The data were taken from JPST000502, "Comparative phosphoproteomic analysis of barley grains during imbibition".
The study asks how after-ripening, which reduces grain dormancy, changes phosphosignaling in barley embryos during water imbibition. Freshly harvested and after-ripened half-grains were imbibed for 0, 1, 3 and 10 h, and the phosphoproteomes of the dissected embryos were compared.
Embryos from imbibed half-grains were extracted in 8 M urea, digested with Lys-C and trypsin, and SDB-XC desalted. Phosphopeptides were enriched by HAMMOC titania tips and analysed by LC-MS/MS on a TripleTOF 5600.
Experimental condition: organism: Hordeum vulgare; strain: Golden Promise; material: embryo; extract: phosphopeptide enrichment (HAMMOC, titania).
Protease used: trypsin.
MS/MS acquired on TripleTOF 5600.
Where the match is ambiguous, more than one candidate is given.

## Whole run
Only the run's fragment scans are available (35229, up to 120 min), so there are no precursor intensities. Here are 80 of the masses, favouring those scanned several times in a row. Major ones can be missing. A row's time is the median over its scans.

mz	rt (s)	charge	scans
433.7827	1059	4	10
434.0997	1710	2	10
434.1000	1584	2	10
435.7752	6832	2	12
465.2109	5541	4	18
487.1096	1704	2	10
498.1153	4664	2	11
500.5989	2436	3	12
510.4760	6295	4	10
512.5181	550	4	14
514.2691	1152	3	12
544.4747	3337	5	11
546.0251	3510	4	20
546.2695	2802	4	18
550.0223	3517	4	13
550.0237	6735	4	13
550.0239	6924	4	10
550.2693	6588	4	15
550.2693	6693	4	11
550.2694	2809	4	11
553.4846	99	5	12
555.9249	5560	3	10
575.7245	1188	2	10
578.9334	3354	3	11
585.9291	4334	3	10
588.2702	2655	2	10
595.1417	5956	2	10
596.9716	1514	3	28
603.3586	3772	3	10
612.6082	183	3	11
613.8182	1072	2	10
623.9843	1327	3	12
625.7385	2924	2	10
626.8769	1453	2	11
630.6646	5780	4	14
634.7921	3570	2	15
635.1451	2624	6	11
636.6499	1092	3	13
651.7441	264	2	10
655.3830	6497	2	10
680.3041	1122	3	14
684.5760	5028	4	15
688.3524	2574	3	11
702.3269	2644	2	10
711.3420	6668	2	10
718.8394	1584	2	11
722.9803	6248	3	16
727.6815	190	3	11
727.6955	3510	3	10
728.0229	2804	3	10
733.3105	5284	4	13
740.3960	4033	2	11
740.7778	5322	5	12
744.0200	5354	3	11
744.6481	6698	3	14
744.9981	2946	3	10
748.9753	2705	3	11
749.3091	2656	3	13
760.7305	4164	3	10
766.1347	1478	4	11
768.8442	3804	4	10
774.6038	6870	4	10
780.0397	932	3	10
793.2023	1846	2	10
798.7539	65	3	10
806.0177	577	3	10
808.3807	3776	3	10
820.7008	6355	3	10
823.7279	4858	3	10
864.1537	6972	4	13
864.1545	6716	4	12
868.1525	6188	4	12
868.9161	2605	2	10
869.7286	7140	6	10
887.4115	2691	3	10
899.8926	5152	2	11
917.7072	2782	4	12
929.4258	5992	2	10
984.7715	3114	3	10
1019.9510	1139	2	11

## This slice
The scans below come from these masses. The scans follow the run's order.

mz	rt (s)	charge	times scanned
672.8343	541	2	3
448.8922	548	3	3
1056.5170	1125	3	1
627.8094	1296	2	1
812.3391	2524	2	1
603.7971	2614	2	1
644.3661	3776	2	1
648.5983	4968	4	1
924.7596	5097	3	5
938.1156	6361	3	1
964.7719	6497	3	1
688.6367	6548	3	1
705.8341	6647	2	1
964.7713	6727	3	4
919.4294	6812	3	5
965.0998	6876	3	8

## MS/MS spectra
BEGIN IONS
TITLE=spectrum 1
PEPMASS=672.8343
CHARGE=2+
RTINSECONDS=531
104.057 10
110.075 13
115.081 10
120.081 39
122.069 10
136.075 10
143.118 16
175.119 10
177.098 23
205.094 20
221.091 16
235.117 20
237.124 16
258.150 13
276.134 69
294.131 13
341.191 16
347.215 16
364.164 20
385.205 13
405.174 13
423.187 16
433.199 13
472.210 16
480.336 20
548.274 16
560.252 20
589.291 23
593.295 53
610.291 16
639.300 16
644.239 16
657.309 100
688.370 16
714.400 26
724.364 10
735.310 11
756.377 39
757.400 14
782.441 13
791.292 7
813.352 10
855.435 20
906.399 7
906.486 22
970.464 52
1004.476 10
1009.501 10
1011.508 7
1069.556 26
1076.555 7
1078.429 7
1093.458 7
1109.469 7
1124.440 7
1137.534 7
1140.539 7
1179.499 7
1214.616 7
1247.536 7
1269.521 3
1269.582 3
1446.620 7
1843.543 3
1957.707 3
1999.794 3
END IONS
Match: GFAVDVVPHEM[Oxidation]K
Chance of being right: 99%
Competing matches: none in contention
Annotated peaks: 120.081 (immonium F) | 205.094 (b2) | 235.117 (int PH) | 276.134 (b3) | 385.205 (int AVDV) | 405.174 (y3-H2O) | 423.187 (y3) | 472.210 (b5-H2O) | 560.252 (y4) | 589.291 (b6) | 639.300 (y5-H2O) | 657.309 (y5) | 688.370 (b7) | 756.377 (y6) | 855.435 (y7) | 970.464 (y8) | 1069.556 (y9)

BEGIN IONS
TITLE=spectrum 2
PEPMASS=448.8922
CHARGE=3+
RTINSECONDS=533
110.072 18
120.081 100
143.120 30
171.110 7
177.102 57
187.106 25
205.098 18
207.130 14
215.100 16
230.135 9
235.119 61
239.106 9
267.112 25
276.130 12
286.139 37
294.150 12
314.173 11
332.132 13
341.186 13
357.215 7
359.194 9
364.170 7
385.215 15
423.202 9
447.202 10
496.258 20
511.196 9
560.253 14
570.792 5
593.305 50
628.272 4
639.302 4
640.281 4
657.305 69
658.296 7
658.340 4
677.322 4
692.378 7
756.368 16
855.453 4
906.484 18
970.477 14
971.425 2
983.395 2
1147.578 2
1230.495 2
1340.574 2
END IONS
The same neutral mass as scan 1, at another charge and at about the same time. Recurring here: scan 1's b2, y4, y5, y6 and y8.
Match: GFAVDVVPHEM[Oxidation]K
Chance of being right: 99%
Competing matches: none in contention
Annotated peaks: 110.072 (immonium H) | 120.081 (immonium F) | 177.102 (a2) | 205.098 (b2) | 235.119 (int PH) | 267.112 (int HE) | 286.139 (int AVD) | 294.150 (y2) | 314.173 (int VDV) | 359.194 (y3-CH4SO) | 511.196 (int PHEM[Oxidation]) | 560.253 (y4) | 570.792 (y10 2+) | 593.305 (y5-CH4SO) | 639.302 (y5-H2O) | 640.281 (y5-NH3) | 657.305 (y5) | 692.378 (y6-CH4SO) | 756.368 (y6) | 970.477 (y8)

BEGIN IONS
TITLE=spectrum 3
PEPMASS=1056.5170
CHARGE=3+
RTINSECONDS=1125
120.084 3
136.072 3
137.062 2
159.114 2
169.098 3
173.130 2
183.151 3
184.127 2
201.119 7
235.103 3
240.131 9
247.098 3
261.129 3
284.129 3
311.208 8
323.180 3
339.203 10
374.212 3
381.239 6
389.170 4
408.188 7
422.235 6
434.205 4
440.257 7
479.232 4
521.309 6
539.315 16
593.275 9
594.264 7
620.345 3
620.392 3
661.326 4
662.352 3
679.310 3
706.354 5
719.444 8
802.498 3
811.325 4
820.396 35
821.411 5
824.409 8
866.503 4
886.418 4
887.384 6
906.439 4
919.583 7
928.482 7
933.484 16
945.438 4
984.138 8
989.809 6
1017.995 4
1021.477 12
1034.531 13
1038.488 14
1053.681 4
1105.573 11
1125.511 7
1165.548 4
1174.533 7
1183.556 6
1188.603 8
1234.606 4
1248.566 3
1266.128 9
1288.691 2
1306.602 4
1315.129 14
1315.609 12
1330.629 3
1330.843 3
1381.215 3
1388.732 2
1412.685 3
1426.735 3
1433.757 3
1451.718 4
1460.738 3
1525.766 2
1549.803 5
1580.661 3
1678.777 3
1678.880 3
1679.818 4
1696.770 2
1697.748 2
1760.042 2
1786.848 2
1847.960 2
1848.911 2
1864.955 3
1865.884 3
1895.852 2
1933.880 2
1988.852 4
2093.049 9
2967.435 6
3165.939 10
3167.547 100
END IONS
Match: TVPAAVPAIVFLSGGQS[Phospho]EEEATLNLNAM[Oxidation]NK
Chance of being right: 60%
Competing matches: TVPAAVPAIVFLS[Phospho]GGQSEEEATLNLNAM[Oxidation]NK 30%
Positional isomers that this scan does not fully resolve.
Annotated peaks (first sequence): 120.084 (immonium F) | 173.130 (a2) | 339.203 (int VPAA) | 408.188 (y3) | 422.235 (b5-H2O) | 440.257 (b5) | 479.232 (y4) | 521.309 (b6-H2O) | 539.315 (b6) | 593.275 (y5) | 706.354 (y6) | 802.498 (b9-H2O) | 820.396 (y7) | 919.583 (b10) | 933.484 (y8) | 989.809 (y28 3+) | 1034.531 (y9) | 1105.573 (y10) | 1165.548 (y21-H2O 2+) | 1174.533 (y21 2+) | 1234.606 (y11) | 1266.128 (y24-H3PO4 2+) | 1306.602 (y24-NH3 2+) | 1315.129 (y24 2+) | 1786.848 (b18-H2O) | 1988.852 (y18) | 2967.435 (y28) | 3167.547 (parent)

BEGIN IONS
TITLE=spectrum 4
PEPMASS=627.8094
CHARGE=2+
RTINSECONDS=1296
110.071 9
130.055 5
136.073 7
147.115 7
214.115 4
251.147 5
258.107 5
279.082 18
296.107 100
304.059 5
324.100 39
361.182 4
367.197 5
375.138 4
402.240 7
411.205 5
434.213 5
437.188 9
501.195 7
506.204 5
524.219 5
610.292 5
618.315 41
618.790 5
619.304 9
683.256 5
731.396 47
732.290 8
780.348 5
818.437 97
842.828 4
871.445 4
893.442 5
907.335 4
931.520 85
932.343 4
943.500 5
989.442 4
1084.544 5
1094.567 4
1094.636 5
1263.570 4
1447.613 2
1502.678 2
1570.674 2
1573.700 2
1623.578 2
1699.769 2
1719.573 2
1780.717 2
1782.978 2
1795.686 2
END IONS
Match: C[Carbamidomethyl]YISLSEQVR
Chance of being right: 99%
Competing matches: none in contention
Annotated peaks: 136.073 (immonium Y) | 258.107 (int EQ) | 296.107 (a2) | 324.100 (b2) | 402.240 (y3) | 437.188 (b3) | 506.204 (b4-H2O) | 524.219 (b4) | 618.315 (y5) | 619.304 (parent-NH3 2+) | 731.396 (y6) | 818.437 (y7) | 931.520 (y8) | 1094.567 (y9)

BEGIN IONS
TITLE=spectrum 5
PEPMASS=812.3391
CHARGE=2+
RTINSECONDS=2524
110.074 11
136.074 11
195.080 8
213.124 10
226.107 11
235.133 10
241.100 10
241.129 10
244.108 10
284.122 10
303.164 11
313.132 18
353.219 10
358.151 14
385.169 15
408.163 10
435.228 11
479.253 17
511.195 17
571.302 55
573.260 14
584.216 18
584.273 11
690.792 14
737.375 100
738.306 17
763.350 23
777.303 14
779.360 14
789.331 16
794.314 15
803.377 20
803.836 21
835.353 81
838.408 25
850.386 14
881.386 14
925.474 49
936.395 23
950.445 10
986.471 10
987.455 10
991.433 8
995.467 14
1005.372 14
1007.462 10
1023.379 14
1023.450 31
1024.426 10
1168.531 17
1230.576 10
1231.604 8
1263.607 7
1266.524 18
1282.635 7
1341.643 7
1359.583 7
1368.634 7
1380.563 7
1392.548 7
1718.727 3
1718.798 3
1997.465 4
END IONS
Match: GWNGWSTPS[Phospho]PGNQR
Chance of being right: 90%
Competing matches: none in contention
Annotated peaks: 244.108 (b2) | 358.151 (b3) | 571.302 (y5) | 584.216 (b5-NH3) | 690.792 (y12 2+) | 737.375 (y7-H3PO4) | 738.306 (y6) | 763.350 (parent-H3PO4 2+) | 789.331 (b7) | 803.836 (parent-NH3 2+) | 835.353 (y7) | 838.408 (y8-H3PO4) | 936.395 (y8) | 1168.531 (y11-H3PO4) | 1266.524 (y11) | 1380.563 (y12)

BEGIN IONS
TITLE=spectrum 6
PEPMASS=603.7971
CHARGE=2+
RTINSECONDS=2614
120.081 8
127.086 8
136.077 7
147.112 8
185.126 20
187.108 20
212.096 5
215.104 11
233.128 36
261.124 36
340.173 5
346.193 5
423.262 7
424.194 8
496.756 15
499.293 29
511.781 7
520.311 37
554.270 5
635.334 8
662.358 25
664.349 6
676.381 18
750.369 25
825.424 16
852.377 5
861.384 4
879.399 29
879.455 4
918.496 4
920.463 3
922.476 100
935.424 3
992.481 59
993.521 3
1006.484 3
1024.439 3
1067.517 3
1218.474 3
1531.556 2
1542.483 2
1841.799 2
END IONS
Match: DVLEDDPYLK
Chance of being right: 99%
Competing matches: none in contention
Annotated peaks: 136.077 (immonium Y) | 147.112 (y1) | 187.108 (a2) | 215.104 (b2) | 423.262 (y3) | 496.756 (y8 2+) | 520.311 (y4) | 635.334 (y5) | 750.369 (y6) | 861.384 (y7-H2O) | 879.399 (y7) | 992.481 (y8)
Further peaks fit a co-eluting peptide: ALVPYYPVAGR, 2+, precursor 603.33. Ions: 185.126 (b2) | 499.293 (y5) | 662.358 (y6) | 825.424 (y7) | 922.476 (y8)

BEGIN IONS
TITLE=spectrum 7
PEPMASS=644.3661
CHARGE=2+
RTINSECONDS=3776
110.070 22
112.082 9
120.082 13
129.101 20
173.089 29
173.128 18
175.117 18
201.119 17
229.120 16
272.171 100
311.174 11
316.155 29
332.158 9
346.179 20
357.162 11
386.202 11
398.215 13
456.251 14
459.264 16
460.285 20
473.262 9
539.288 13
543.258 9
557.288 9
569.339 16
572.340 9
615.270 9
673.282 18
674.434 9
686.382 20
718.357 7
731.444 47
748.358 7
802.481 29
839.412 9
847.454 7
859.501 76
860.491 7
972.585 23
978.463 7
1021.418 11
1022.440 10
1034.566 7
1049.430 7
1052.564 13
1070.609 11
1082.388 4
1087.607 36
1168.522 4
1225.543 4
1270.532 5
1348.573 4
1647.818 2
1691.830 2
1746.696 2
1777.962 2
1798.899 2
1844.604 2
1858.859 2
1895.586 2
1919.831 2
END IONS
Match: SLDLGAGTLSVVR
Chance of being right: 99%
Competing matches: none in contention
Annotated peaks: 173.128 (a2) | 175.117 (y1) | 316.155 (b3) | 460.285 (y4) | 539.288 (b6-H2O) | 557.288 (b6) | 731.444 (y7) | 802.481 (y8) | 859.501 (y9) | 972.585 (y10) | 1087.607 (y11)

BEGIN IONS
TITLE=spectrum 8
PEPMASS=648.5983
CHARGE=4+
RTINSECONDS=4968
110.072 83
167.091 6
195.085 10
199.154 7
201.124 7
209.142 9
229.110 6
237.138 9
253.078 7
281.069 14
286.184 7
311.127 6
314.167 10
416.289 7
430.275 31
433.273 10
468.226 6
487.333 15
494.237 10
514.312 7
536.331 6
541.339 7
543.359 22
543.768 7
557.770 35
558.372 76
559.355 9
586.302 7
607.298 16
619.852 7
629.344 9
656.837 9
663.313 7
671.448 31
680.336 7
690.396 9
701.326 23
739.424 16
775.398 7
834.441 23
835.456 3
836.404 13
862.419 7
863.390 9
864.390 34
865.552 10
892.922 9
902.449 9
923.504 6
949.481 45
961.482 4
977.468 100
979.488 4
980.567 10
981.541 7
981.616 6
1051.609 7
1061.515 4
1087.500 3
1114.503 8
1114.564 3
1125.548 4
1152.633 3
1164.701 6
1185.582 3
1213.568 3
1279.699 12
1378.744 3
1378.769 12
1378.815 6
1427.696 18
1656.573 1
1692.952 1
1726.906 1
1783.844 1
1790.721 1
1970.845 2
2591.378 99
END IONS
Match: DGTGVRDYIHVVDLADGHIAALRK
Chance of being right: 99%
Competing matches: none in contention
Annotated peaks: 110.072 (immonium H) | 286.184 (y2-NH3) | 433.273 (y8 2+) | 487.333 (y4) | 541.339 (y5-NH3) | 557.770 (b10 2+) | 558.372 (y5) | 586.302 (b6) | 607.298 (b11 2+) | 656.837 (b12 2+) | 671.448 (y6) | 701.326 (b7) | 739.424 (y14 2+) | 864.390 (b8) | 865.552 (y8) | 949.481 (a9) | 977.468 (b9) | 980.567 (y9) | 1051.609 (y10) | 1164.701 (y11) | 1279.699 (y12) | 1378.769 (y13) | 1427.696 (b13) | 1783.844 (b17) | 2591.378 (parent)

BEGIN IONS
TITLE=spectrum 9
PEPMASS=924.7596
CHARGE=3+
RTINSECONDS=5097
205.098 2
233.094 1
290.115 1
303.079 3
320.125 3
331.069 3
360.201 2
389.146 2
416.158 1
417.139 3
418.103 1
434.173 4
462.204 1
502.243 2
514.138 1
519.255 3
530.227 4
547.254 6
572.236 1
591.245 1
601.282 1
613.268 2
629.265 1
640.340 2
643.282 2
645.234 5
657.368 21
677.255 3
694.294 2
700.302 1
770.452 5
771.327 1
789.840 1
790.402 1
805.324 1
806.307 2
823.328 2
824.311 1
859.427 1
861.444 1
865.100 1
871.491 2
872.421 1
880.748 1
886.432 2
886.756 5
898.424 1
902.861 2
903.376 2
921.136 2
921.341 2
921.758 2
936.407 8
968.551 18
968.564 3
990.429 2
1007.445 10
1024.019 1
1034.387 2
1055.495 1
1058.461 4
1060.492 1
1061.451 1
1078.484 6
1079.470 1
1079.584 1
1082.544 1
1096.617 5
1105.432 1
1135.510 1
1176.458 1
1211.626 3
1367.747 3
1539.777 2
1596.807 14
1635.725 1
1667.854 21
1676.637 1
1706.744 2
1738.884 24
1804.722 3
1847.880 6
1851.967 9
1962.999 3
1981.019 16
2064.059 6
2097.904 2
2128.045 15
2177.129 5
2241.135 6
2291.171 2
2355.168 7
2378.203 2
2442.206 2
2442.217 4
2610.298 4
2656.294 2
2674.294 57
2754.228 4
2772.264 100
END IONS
Match: S[Phospho]YSNLM[Oxidation]ELAAGGDRDQPTLPSLGQR
Chance of being right: 98%
Competing matches: none in contention
Annotated peaks: 233.094 (b2-H3PO4) | 303.079 (a2) | 320.125 (b3-H3PO4) | 331.069 (b2) | 360.201 (y3) | 418.103 (b3) | 434.173 (b4-H3PO4) | 462.204 (int SNLM[Oxidation]) | 514.138 (b4-H2O) | 547.254 (b5-H3PO4) | 640.340 (y6-NH3) | 645.234 (b5) | 657.368 (y6) | 694.294 (b6-H3PO4) | 770.452 (y7) | 789.840 (b15-H3PO4 2+) | 790.402 (y15-NH3 2+) | 823.328 (b7-H3PO4) | 861.444 (y17-NH3 2+) | 871.491 (y8) | 902.861 (b16 2+) | 936.407 (b8-H3PO4) | 968.551 (y9) | 1007.445 (b9-H3PO4) | 1034.387 (b8) | 1058.461 (b19 2+) | 1078.484 (b10-H3PO4) | 1079.584 (y10-NH3) | 1096.617 (y10) | 1105.432 (b9) | 1135.510 (b11-H3PO4) | 1176.458 (b10) | 1211.626 (y11) | 1367.747 (y12) | 1539.777 (y14) | 1596.807 (y15) | 1667.854 (y16) | 1676.637 (b15) | 1706.744 (b16-H3PO4) | 1738.884 (y17) | 1804.722 (b16) | 1851.967 (y18) | 1962.999 (y19-H2O) | 1981.019 (y19) | 2064.059 (y20-CH4SO) | 2097.904 (b19-H2O) | 2128.045 (y20) | 2177.129 (y21-CH4SO) | 2241.135 (y21) | 2291.171 (y22-CH4SO) | 2355.168 (y22) | 2378.203 (y23-CH4SO) | 2442.206 (y23) | 2772.264 (parent)

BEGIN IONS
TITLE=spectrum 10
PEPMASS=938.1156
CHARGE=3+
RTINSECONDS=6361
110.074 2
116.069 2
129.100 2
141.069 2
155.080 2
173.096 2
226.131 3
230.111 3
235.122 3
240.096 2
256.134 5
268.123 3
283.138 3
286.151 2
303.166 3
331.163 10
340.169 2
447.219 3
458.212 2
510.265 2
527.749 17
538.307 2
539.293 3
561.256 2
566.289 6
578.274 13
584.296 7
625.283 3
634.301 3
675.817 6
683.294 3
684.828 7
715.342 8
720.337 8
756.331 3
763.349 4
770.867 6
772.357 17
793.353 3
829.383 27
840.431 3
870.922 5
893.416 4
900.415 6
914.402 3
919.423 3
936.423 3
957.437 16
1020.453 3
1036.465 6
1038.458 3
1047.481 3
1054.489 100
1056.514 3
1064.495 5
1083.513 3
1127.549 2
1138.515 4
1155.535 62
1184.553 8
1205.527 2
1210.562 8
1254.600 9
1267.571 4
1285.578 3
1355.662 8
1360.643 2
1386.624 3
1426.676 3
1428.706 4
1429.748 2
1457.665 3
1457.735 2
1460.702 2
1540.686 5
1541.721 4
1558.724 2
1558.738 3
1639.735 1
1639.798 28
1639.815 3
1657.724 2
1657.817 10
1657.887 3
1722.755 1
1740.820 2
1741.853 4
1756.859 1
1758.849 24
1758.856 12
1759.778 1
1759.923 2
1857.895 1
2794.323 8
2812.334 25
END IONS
Match: ATGTPGVGAQDGATTTATVTPGAGGPGNGQDK
Chance of being right: 99%
Competing matches: none in contention
Annotated peaks: 155.080 (b2-H2O) | 230.111 (b3) | 283.138 (int PGAG) | 303.166 (a4) | 331.163 (b4) | 447.219 (y4) | 510.265 (int PGVGAQ) | 527.749 (y12 2+) | 561.256 (y5) | 566.289 (b7-H2O) | 578.274 (y13 2+) | 584.296 (b7) | 715.342 (y7) | 772.357 (y8) | 829.383 (y9) | 840.431 (b10) | 900.415 (y10) | 957.437 (y11) | 1036.465 (y12-H2O) | 1054.489 (y12) | 1083.513 (b13) | 1138.515 (y13-NH3) | 1155.535 (y13) | 1184.553 (b14) | 1254.600 (y14) | 1267.571 (b15-H2O) | 1285.578 (b15) | 1355.662 (y15) | 1386.624 (b16) | 1426.676 (y16) | 1457.665 (b17) | 1541.721 (b18-NH3) | 1558.738 (b18) | 1639.798 (b19-H2O) | 1657.817 (b19) | 1740.820 (b20-H2O) | 1741.853 (b20-NH3) | 1758.849 (b20) | 1857.895 (y21) | 2812.334 (parent)

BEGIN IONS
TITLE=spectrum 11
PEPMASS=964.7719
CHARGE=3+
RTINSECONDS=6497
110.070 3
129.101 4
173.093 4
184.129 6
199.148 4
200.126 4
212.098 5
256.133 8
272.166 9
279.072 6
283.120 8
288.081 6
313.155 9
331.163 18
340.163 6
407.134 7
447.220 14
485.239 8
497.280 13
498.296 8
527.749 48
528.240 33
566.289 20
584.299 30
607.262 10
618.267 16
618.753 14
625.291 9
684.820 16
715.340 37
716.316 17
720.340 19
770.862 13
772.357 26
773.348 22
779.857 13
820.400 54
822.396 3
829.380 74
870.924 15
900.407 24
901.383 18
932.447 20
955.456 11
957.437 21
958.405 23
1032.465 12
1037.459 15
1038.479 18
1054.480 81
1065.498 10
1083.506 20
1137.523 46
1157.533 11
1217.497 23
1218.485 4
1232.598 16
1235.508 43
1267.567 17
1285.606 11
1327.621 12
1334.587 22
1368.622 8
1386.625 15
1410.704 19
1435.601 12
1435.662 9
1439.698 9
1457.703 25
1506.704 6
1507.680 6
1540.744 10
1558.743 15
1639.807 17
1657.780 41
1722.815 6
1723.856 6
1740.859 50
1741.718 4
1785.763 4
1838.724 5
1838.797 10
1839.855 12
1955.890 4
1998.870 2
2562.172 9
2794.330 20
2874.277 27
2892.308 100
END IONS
Compared with scan 10, this peptide measures about 79.97 Da heavier. The peaks in common include that scan's y4, y7, y8, y9, y10, y11, y12 and y12 2+. Moved by the same mass, divided by the ion's charge: scan 10's b20 to 1838.797, y13 to 1235.508, y13 2+ to 618.267, y14 to 1334.587, y15 to 1435.601.
Match: ATGTPGVGAQDGATTTATVT[Phospho]PGAGGPGNGQDK
Chance of being right: 98%
Competing matches: none in contention
Annotated peaks: 129.101 (y1-H2O) | 173.093 (b2) | 279.072 (int T[Phospho]P) | 313.155 (b4-H2O) | 331.163 (b4) | 340.163 (int PGAGG) | 407.134 (int T[Phospho]PGA) | 447.220 (y4) | 485.239 (b6) | 527.749 (y12 2+) | 566.289 (b7-H2O) | 584.299 (b7) | 618.267 (y13 2+) | 715.340 (y7) | 772.357 (y8) | 822.396 (b10-H2O) | 829.380 (y9) | 900.407 (y10) | 955.456 (b11) | 957.437 (y11) | 1037.459 (y12-NH3) | 1054.480 (y12) | 1065.498 (b13-H2O) | 1083.506 (b13) | 1137.523 (y13-H3PO4) | 1217.497 (y13-H2O) | 1218.485 (y13-NH3) | 1232.598 (y28-H3PO4 2+) | 1235.508 (y13) | 1267.567 (b15-H2O) | 1285.606 (b15) | 1334.587 (y14) | 1368.622 (b16-H2O) | 1386.625 (b16) | 1435.601 (y15) | 1439.698 (b17-H2O) | 1457.703 (b17) | 1540.744 (b18-H2O) | 1558.743 (b18) | 1639.807 (b19-H2O) | 1657.780 (b19) | 1740.859 (b20-H3PO4) | 1838.797 (b20) | 1839.855 (y21-H3PO4) | 2562.172 (y28) | 2892.308 (parent)

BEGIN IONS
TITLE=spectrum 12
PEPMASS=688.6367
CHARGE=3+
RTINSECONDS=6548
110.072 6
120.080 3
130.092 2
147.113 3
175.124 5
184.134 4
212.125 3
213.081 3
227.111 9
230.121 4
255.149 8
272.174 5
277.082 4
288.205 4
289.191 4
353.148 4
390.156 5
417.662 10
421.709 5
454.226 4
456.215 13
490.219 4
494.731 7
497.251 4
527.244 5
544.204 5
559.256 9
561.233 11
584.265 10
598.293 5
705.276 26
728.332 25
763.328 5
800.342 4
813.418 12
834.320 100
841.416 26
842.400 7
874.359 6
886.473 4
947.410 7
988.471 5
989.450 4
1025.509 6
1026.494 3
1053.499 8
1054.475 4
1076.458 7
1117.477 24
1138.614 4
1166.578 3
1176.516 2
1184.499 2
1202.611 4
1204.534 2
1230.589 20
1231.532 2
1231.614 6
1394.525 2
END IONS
Match: SRPDQSGLM[Oxidation]ELPGC[Glutathione]PR
Chance of being right: 40%
Competing matches: none of these 60%
Annotated peaks: 227.111 (b2-NH3) | 255.149 (y2-NH3) | 272.174 (y2) | 417.662 (y5 2+) | 456.215 (b4) | 494.731 (b9 2+) | 497.251 (int RPDQ) | 559.256 (b10 2+) | 728.332 (b7) | 813.418 (a8) | 834.320 (y5) | 841.416 (b8) | 947.410 (y6) | 988.471 (b9) | 1053.499 (b10-CH4SO) | 1076.458 (y7) | 1117.477 (b10) | 1166.578 (b11-CH4SO) | 1230.589 (b11)

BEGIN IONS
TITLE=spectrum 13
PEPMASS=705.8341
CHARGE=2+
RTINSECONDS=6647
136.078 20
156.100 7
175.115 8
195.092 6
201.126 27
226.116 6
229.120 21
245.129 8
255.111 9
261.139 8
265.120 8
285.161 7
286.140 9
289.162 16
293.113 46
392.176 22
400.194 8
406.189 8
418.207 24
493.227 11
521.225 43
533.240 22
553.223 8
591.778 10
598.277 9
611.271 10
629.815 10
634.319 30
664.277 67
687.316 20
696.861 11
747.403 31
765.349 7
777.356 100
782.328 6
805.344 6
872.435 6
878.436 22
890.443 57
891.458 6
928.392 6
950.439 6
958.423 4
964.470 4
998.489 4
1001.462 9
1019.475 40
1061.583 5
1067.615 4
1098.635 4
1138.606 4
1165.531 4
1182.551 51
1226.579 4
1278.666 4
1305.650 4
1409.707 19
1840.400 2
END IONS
Match: DIYEILMDENR
Chance of being right: 95%
Competing matches: none in contention
Annotated peaks: 136.078 (immonium Y) | 201.126 (a2) | 229.120 (b2) | 265.120 (int YE-CO) | 289.162 (y2) | 293.113 (int YE) | 392.176 (b3) | 400.194 (y3-H2O) | 418.207 (y3) | 521.225 (b4) | 533.240 (y4) | 591.778 (y9 2+) | 634.319 (b5) | 664.277 (y5) | 747.403 (b6) | 777.356 (y6) | 872.435 (y7-H2O) | 878.436 (b7) | 890.443 (y7) | 1001.462 (y8-H2O) | 1019.475 (y8) | 1165.531 (y9-NH3) | 1182.551 (y9)

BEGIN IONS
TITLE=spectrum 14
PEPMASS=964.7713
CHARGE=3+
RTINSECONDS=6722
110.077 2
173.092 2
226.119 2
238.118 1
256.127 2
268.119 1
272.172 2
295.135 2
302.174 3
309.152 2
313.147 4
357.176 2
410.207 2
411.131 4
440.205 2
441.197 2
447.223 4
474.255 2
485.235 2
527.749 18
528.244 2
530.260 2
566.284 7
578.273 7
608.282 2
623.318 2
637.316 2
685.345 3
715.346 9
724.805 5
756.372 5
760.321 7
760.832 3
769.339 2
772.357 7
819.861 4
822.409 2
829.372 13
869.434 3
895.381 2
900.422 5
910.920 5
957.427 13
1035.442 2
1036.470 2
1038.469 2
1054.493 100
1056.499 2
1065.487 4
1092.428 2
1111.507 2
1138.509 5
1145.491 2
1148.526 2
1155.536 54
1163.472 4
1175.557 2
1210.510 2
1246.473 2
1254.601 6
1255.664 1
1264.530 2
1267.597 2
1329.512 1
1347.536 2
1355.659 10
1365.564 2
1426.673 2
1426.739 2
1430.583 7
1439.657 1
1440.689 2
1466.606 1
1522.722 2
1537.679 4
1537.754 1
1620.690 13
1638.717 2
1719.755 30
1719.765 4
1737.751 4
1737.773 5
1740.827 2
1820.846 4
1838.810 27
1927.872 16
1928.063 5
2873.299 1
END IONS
The same precursor as scan 11, but 4 min later. A modification may sit on another residue here, which would move the fragments between the two sites. Shared peaks include scan 11's y4, y7, y8, y9, y10, y11, y12 and y12 2+.
Match: ATGT[Phospho]PGVGAQDGATTTATVTPGAGGPGNGQDK
Chance of being right: 95%
Competing matches: none in contention
Annotated peaks: 173.092 (b2) | 226.119 (int PGA) | 238.118 (int TPG-H2O) | 256.127 (int TPG) | 313.147 (b4-H3PO4) | 410.207 (b5-H3PO4) | 411.131 (b4) | 447.223 (y4) | 527.749 (y12 2+) | 566.284 (b7-H3PO4) | 578.273 (y13 2+) | 623.318 (b8-H3PO4) | 715.346 (y7) | 772.357 (y8) | 822.409 (b10-H3PO4) | 829.372 (y9) | 900.422 (y10) | 957.427 (y11) | 1036.470 (y12-H2O) | 1054.493 (y12) | 1065.487 (b13-H3PO4) | 1092.428 (b12) | 1138.509 (y13-NH3) | 1155.536 (y13) | 1163.472 (b13) | 1254.601 (y14) | 1264.530 (b14) | 1267.597 (b15-H3PO4) | 1347.536 (b15-H2O) | 1355.659 (y15) | 1365.564 (b15) | 1426.673 (y16) | 1439.657 (b17-H3PO4) | 1466.606 (b16) | 1537.679 (b17) | 1620.690 (b18-H2O) | 1638.717 (b18) | 1719.755 (b19-H2O) | 1737.773 (b19) | 1740.827 (b20-H3PO4) | 1838.810 (b20)

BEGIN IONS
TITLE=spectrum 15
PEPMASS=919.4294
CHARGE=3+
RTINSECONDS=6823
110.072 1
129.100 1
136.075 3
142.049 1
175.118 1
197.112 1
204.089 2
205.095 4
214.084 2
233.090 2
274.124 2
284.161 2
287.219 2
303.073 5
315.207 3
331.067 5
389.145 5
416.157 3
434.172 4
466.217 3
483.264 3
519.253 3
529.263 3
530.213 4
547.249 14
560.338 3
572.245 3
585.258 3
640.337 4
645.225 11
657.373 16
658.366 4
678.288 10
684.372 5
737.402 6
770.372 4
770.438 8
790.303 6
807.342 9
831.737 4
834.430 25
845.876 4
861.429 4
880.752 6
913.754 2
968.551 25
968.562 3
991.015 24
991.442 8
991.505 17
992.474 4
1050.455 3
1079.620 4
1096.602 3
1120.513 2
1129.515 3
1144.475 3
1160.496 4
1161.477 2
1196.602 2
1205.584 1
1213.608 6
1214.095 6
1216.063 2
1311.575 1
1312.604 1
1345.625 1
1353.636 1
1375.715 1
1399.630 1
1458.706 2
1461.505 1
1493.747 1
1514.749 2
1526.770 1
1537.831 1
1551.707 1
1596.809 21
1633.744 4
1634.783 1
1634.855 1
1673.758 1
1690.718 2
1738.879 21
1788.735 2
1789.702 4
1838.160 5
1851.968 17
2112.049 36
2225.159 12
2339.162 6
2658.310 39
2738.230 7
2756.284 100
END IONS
Against scan 9, the neutral mass is about 15.99 Da lighter. Shared peaks include scan 9's b5, y6, y7, y9, y10, y15, y17 and y18. Moved by the same mass, divided by the ion's charge: scan 9's b16 to 1788.735, b19 2+ to 1050.455, y20 to 2112.049, y21 to 2225.159, y22 to 2339.162.
Match: S[Phospho]YSNLMELAAGGDRDQPTLPSLGQR
Chance of being right: 99%
Competing matches: none in contention
Annotated peaks: 136.075 (immonium Y) | 175.118 (y1) | 233.090 (b2-H3PO4) | 303.073 (a2) | 331.067 (b2) | 434.172 (b4-H3PO4) | 547.249 (b5-H3PO4) | 640.337 (y6-NH3) | 645.225 (b5) | 657.373 (y6) | 678.288 (b6-H3PO4) | 684.372 (y12 2+) | 770.438 (y7) | 807.342 (b7-H3PO4) | 834.430 (y16 2+) | 845.876 (b16-H3PO4 2+) | 861.429 (y17-NH3 2+) | 913.754 (parent-NH3 3+) | 968.551 (y9) | 991.015 (y19 2+) | 991.442 (b9-H3PO4) | 1050.455 (b19 2+) | 1096.602 (y10) | 1213.608 (y23 2+) | 1596.809 (y15) | 1690.718 (b16-H3PO4) | 1738.879 (y17) | 1788.735 (b16) | 1851.968 (y18) | 2112.049 (y20) | 2225.159 (y21) | 2339.162 (y22)

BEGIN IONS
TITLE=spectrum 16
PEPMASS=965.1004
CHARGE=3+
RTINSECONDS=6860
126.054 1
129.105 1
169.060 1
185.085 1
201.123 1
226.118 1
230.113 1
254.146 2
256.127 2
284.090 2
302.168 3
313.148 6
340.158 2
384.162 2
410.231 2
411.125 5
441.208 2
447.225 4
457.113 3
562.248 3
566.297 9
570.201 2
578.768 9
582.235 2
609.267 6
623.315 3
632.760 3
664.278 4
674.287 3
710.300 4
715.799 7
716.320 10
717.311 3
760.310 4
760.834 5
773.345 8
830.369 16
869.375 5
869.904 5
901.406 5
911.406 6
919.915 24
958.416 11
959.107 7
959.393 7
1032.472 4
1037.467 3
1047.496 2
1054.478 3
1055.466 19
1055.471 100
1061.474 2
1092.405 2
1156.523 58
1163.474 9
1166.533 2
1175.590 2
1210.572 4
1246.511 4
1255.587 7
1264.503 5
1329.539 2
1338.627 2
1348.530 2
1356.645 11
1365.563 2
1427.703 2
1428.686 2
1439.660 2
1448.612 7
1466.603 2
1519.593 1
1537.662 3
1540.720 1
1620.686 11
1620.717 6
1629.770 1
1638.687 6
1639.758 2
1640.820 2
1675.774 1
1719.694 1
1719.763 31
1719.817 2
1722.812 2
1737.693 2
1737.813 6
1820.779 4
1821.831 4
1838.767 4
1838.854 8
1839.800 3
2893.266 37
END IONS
Compared with scan 11, the neutral mass is about 0.99 Da heavier. Shared peaks include that scan's y4. Moved by the same mass: that scan's y7 to 716.320, y8 to 773.345, y9 to 830.369, y10 to 901.406, y11 to 958.416.
Match: ATGT[Phospho]PGVGAQDGATTTATVTPGAGGPGN[Deamidated]GQDK
Chance of being right: 90%
Competing matches: none in contention
Annotated peaks: 201.123 (int TV) | 226.118 (int PGA) | 230.113 (b3) | 256.127 (int TPG) | 313.148 (b4-H3PO4) | 411.125 (b4) | 447.225 (y4) | 562.248 (y5) | 566.297 (b7-H3PO4) | 578.768 (y13 2+) | 623.315 (b8-H3PO4) | 664.278 (b7) | 716.320 (y7) | 773.345 (y8) | 830.369 (y9) | 901.406 (y10) | 958.416 (y11) | 959.107 (parent-H2O 3+) | 1037.467 (y12-H2O) | 1055.471 (y12) | 1156.523 (y13) | 1163.474 (b13) | 1166.533 (b14-H3PO4) | 1246.511 (b14-H2O) | 1255.587 (y14) | 1264.503 (b14) | 1338.627 (y15-H2O) | 1348.530 (b15-NH3) | 1356.645 (y15) | 1365.563 (b15) | 1427.703 (y16) | 1439.660 (b17-H3PO4) | 1448.612 (b16-H2O) | 1466.603 (b16) | 1537.662 (b17) | 1540.720 (b18-H3PO4) | 1620.686 (b18-H2O) | 1629.770 (y18) | 1638.687 (b18) | 1719.763 (b19-H2O) | 1820.779 (b20-H2O)

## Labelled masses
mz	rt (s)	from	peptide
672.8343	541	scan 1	GFAVDVVPHEM[Oxidation]K
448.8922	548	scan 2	GFAVDVVPHEM[Oxidation]K
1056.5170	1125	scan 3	TVPAAVPAIVFLSGGQS[Phospho]EEEATLNLNAM[Oxidation]NK (site uncertain)
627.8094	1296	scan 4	C[Carbamidomethyl]YISLSEQVR
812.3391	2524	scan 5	GWNGWSTPS[Phospho]PGNQR
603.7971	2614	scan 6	DVLEDDPYLK
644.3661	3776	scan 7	SLDLGAGTLSVVR
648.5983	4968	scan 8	DGTGVRDYIHVVDLADGHIAALRK
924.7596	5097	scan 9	S[Phospho]YSNLM[Oxidation]ELAAGGDRDQPTLPSLGQR
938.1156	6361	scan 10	ATGTPGVGAQDGATTTATVTPGAGGPGNGQDK
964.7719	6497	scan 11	ATGTPGVGAQDGATTTATVT[Phospho]PGAGGPGNGQDK
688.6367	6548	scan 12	SRPDQSGLM[Oxidation]ELPGC[Glutathione]PR (only a guess)
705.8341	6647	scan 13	DIYEILMDENR
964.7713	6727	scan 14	ATGT[Phospho]PGVGAQDGATTTATVTPGAGGPGNGQDK
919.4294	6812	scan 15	S[Phospho]YSNLMELAAGGDRDQPTLPSLGQR
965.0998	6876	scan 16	ATGT[Phospho]PGVGAQDGATTTATVTPGAGGPGN[Deamidated]GQDK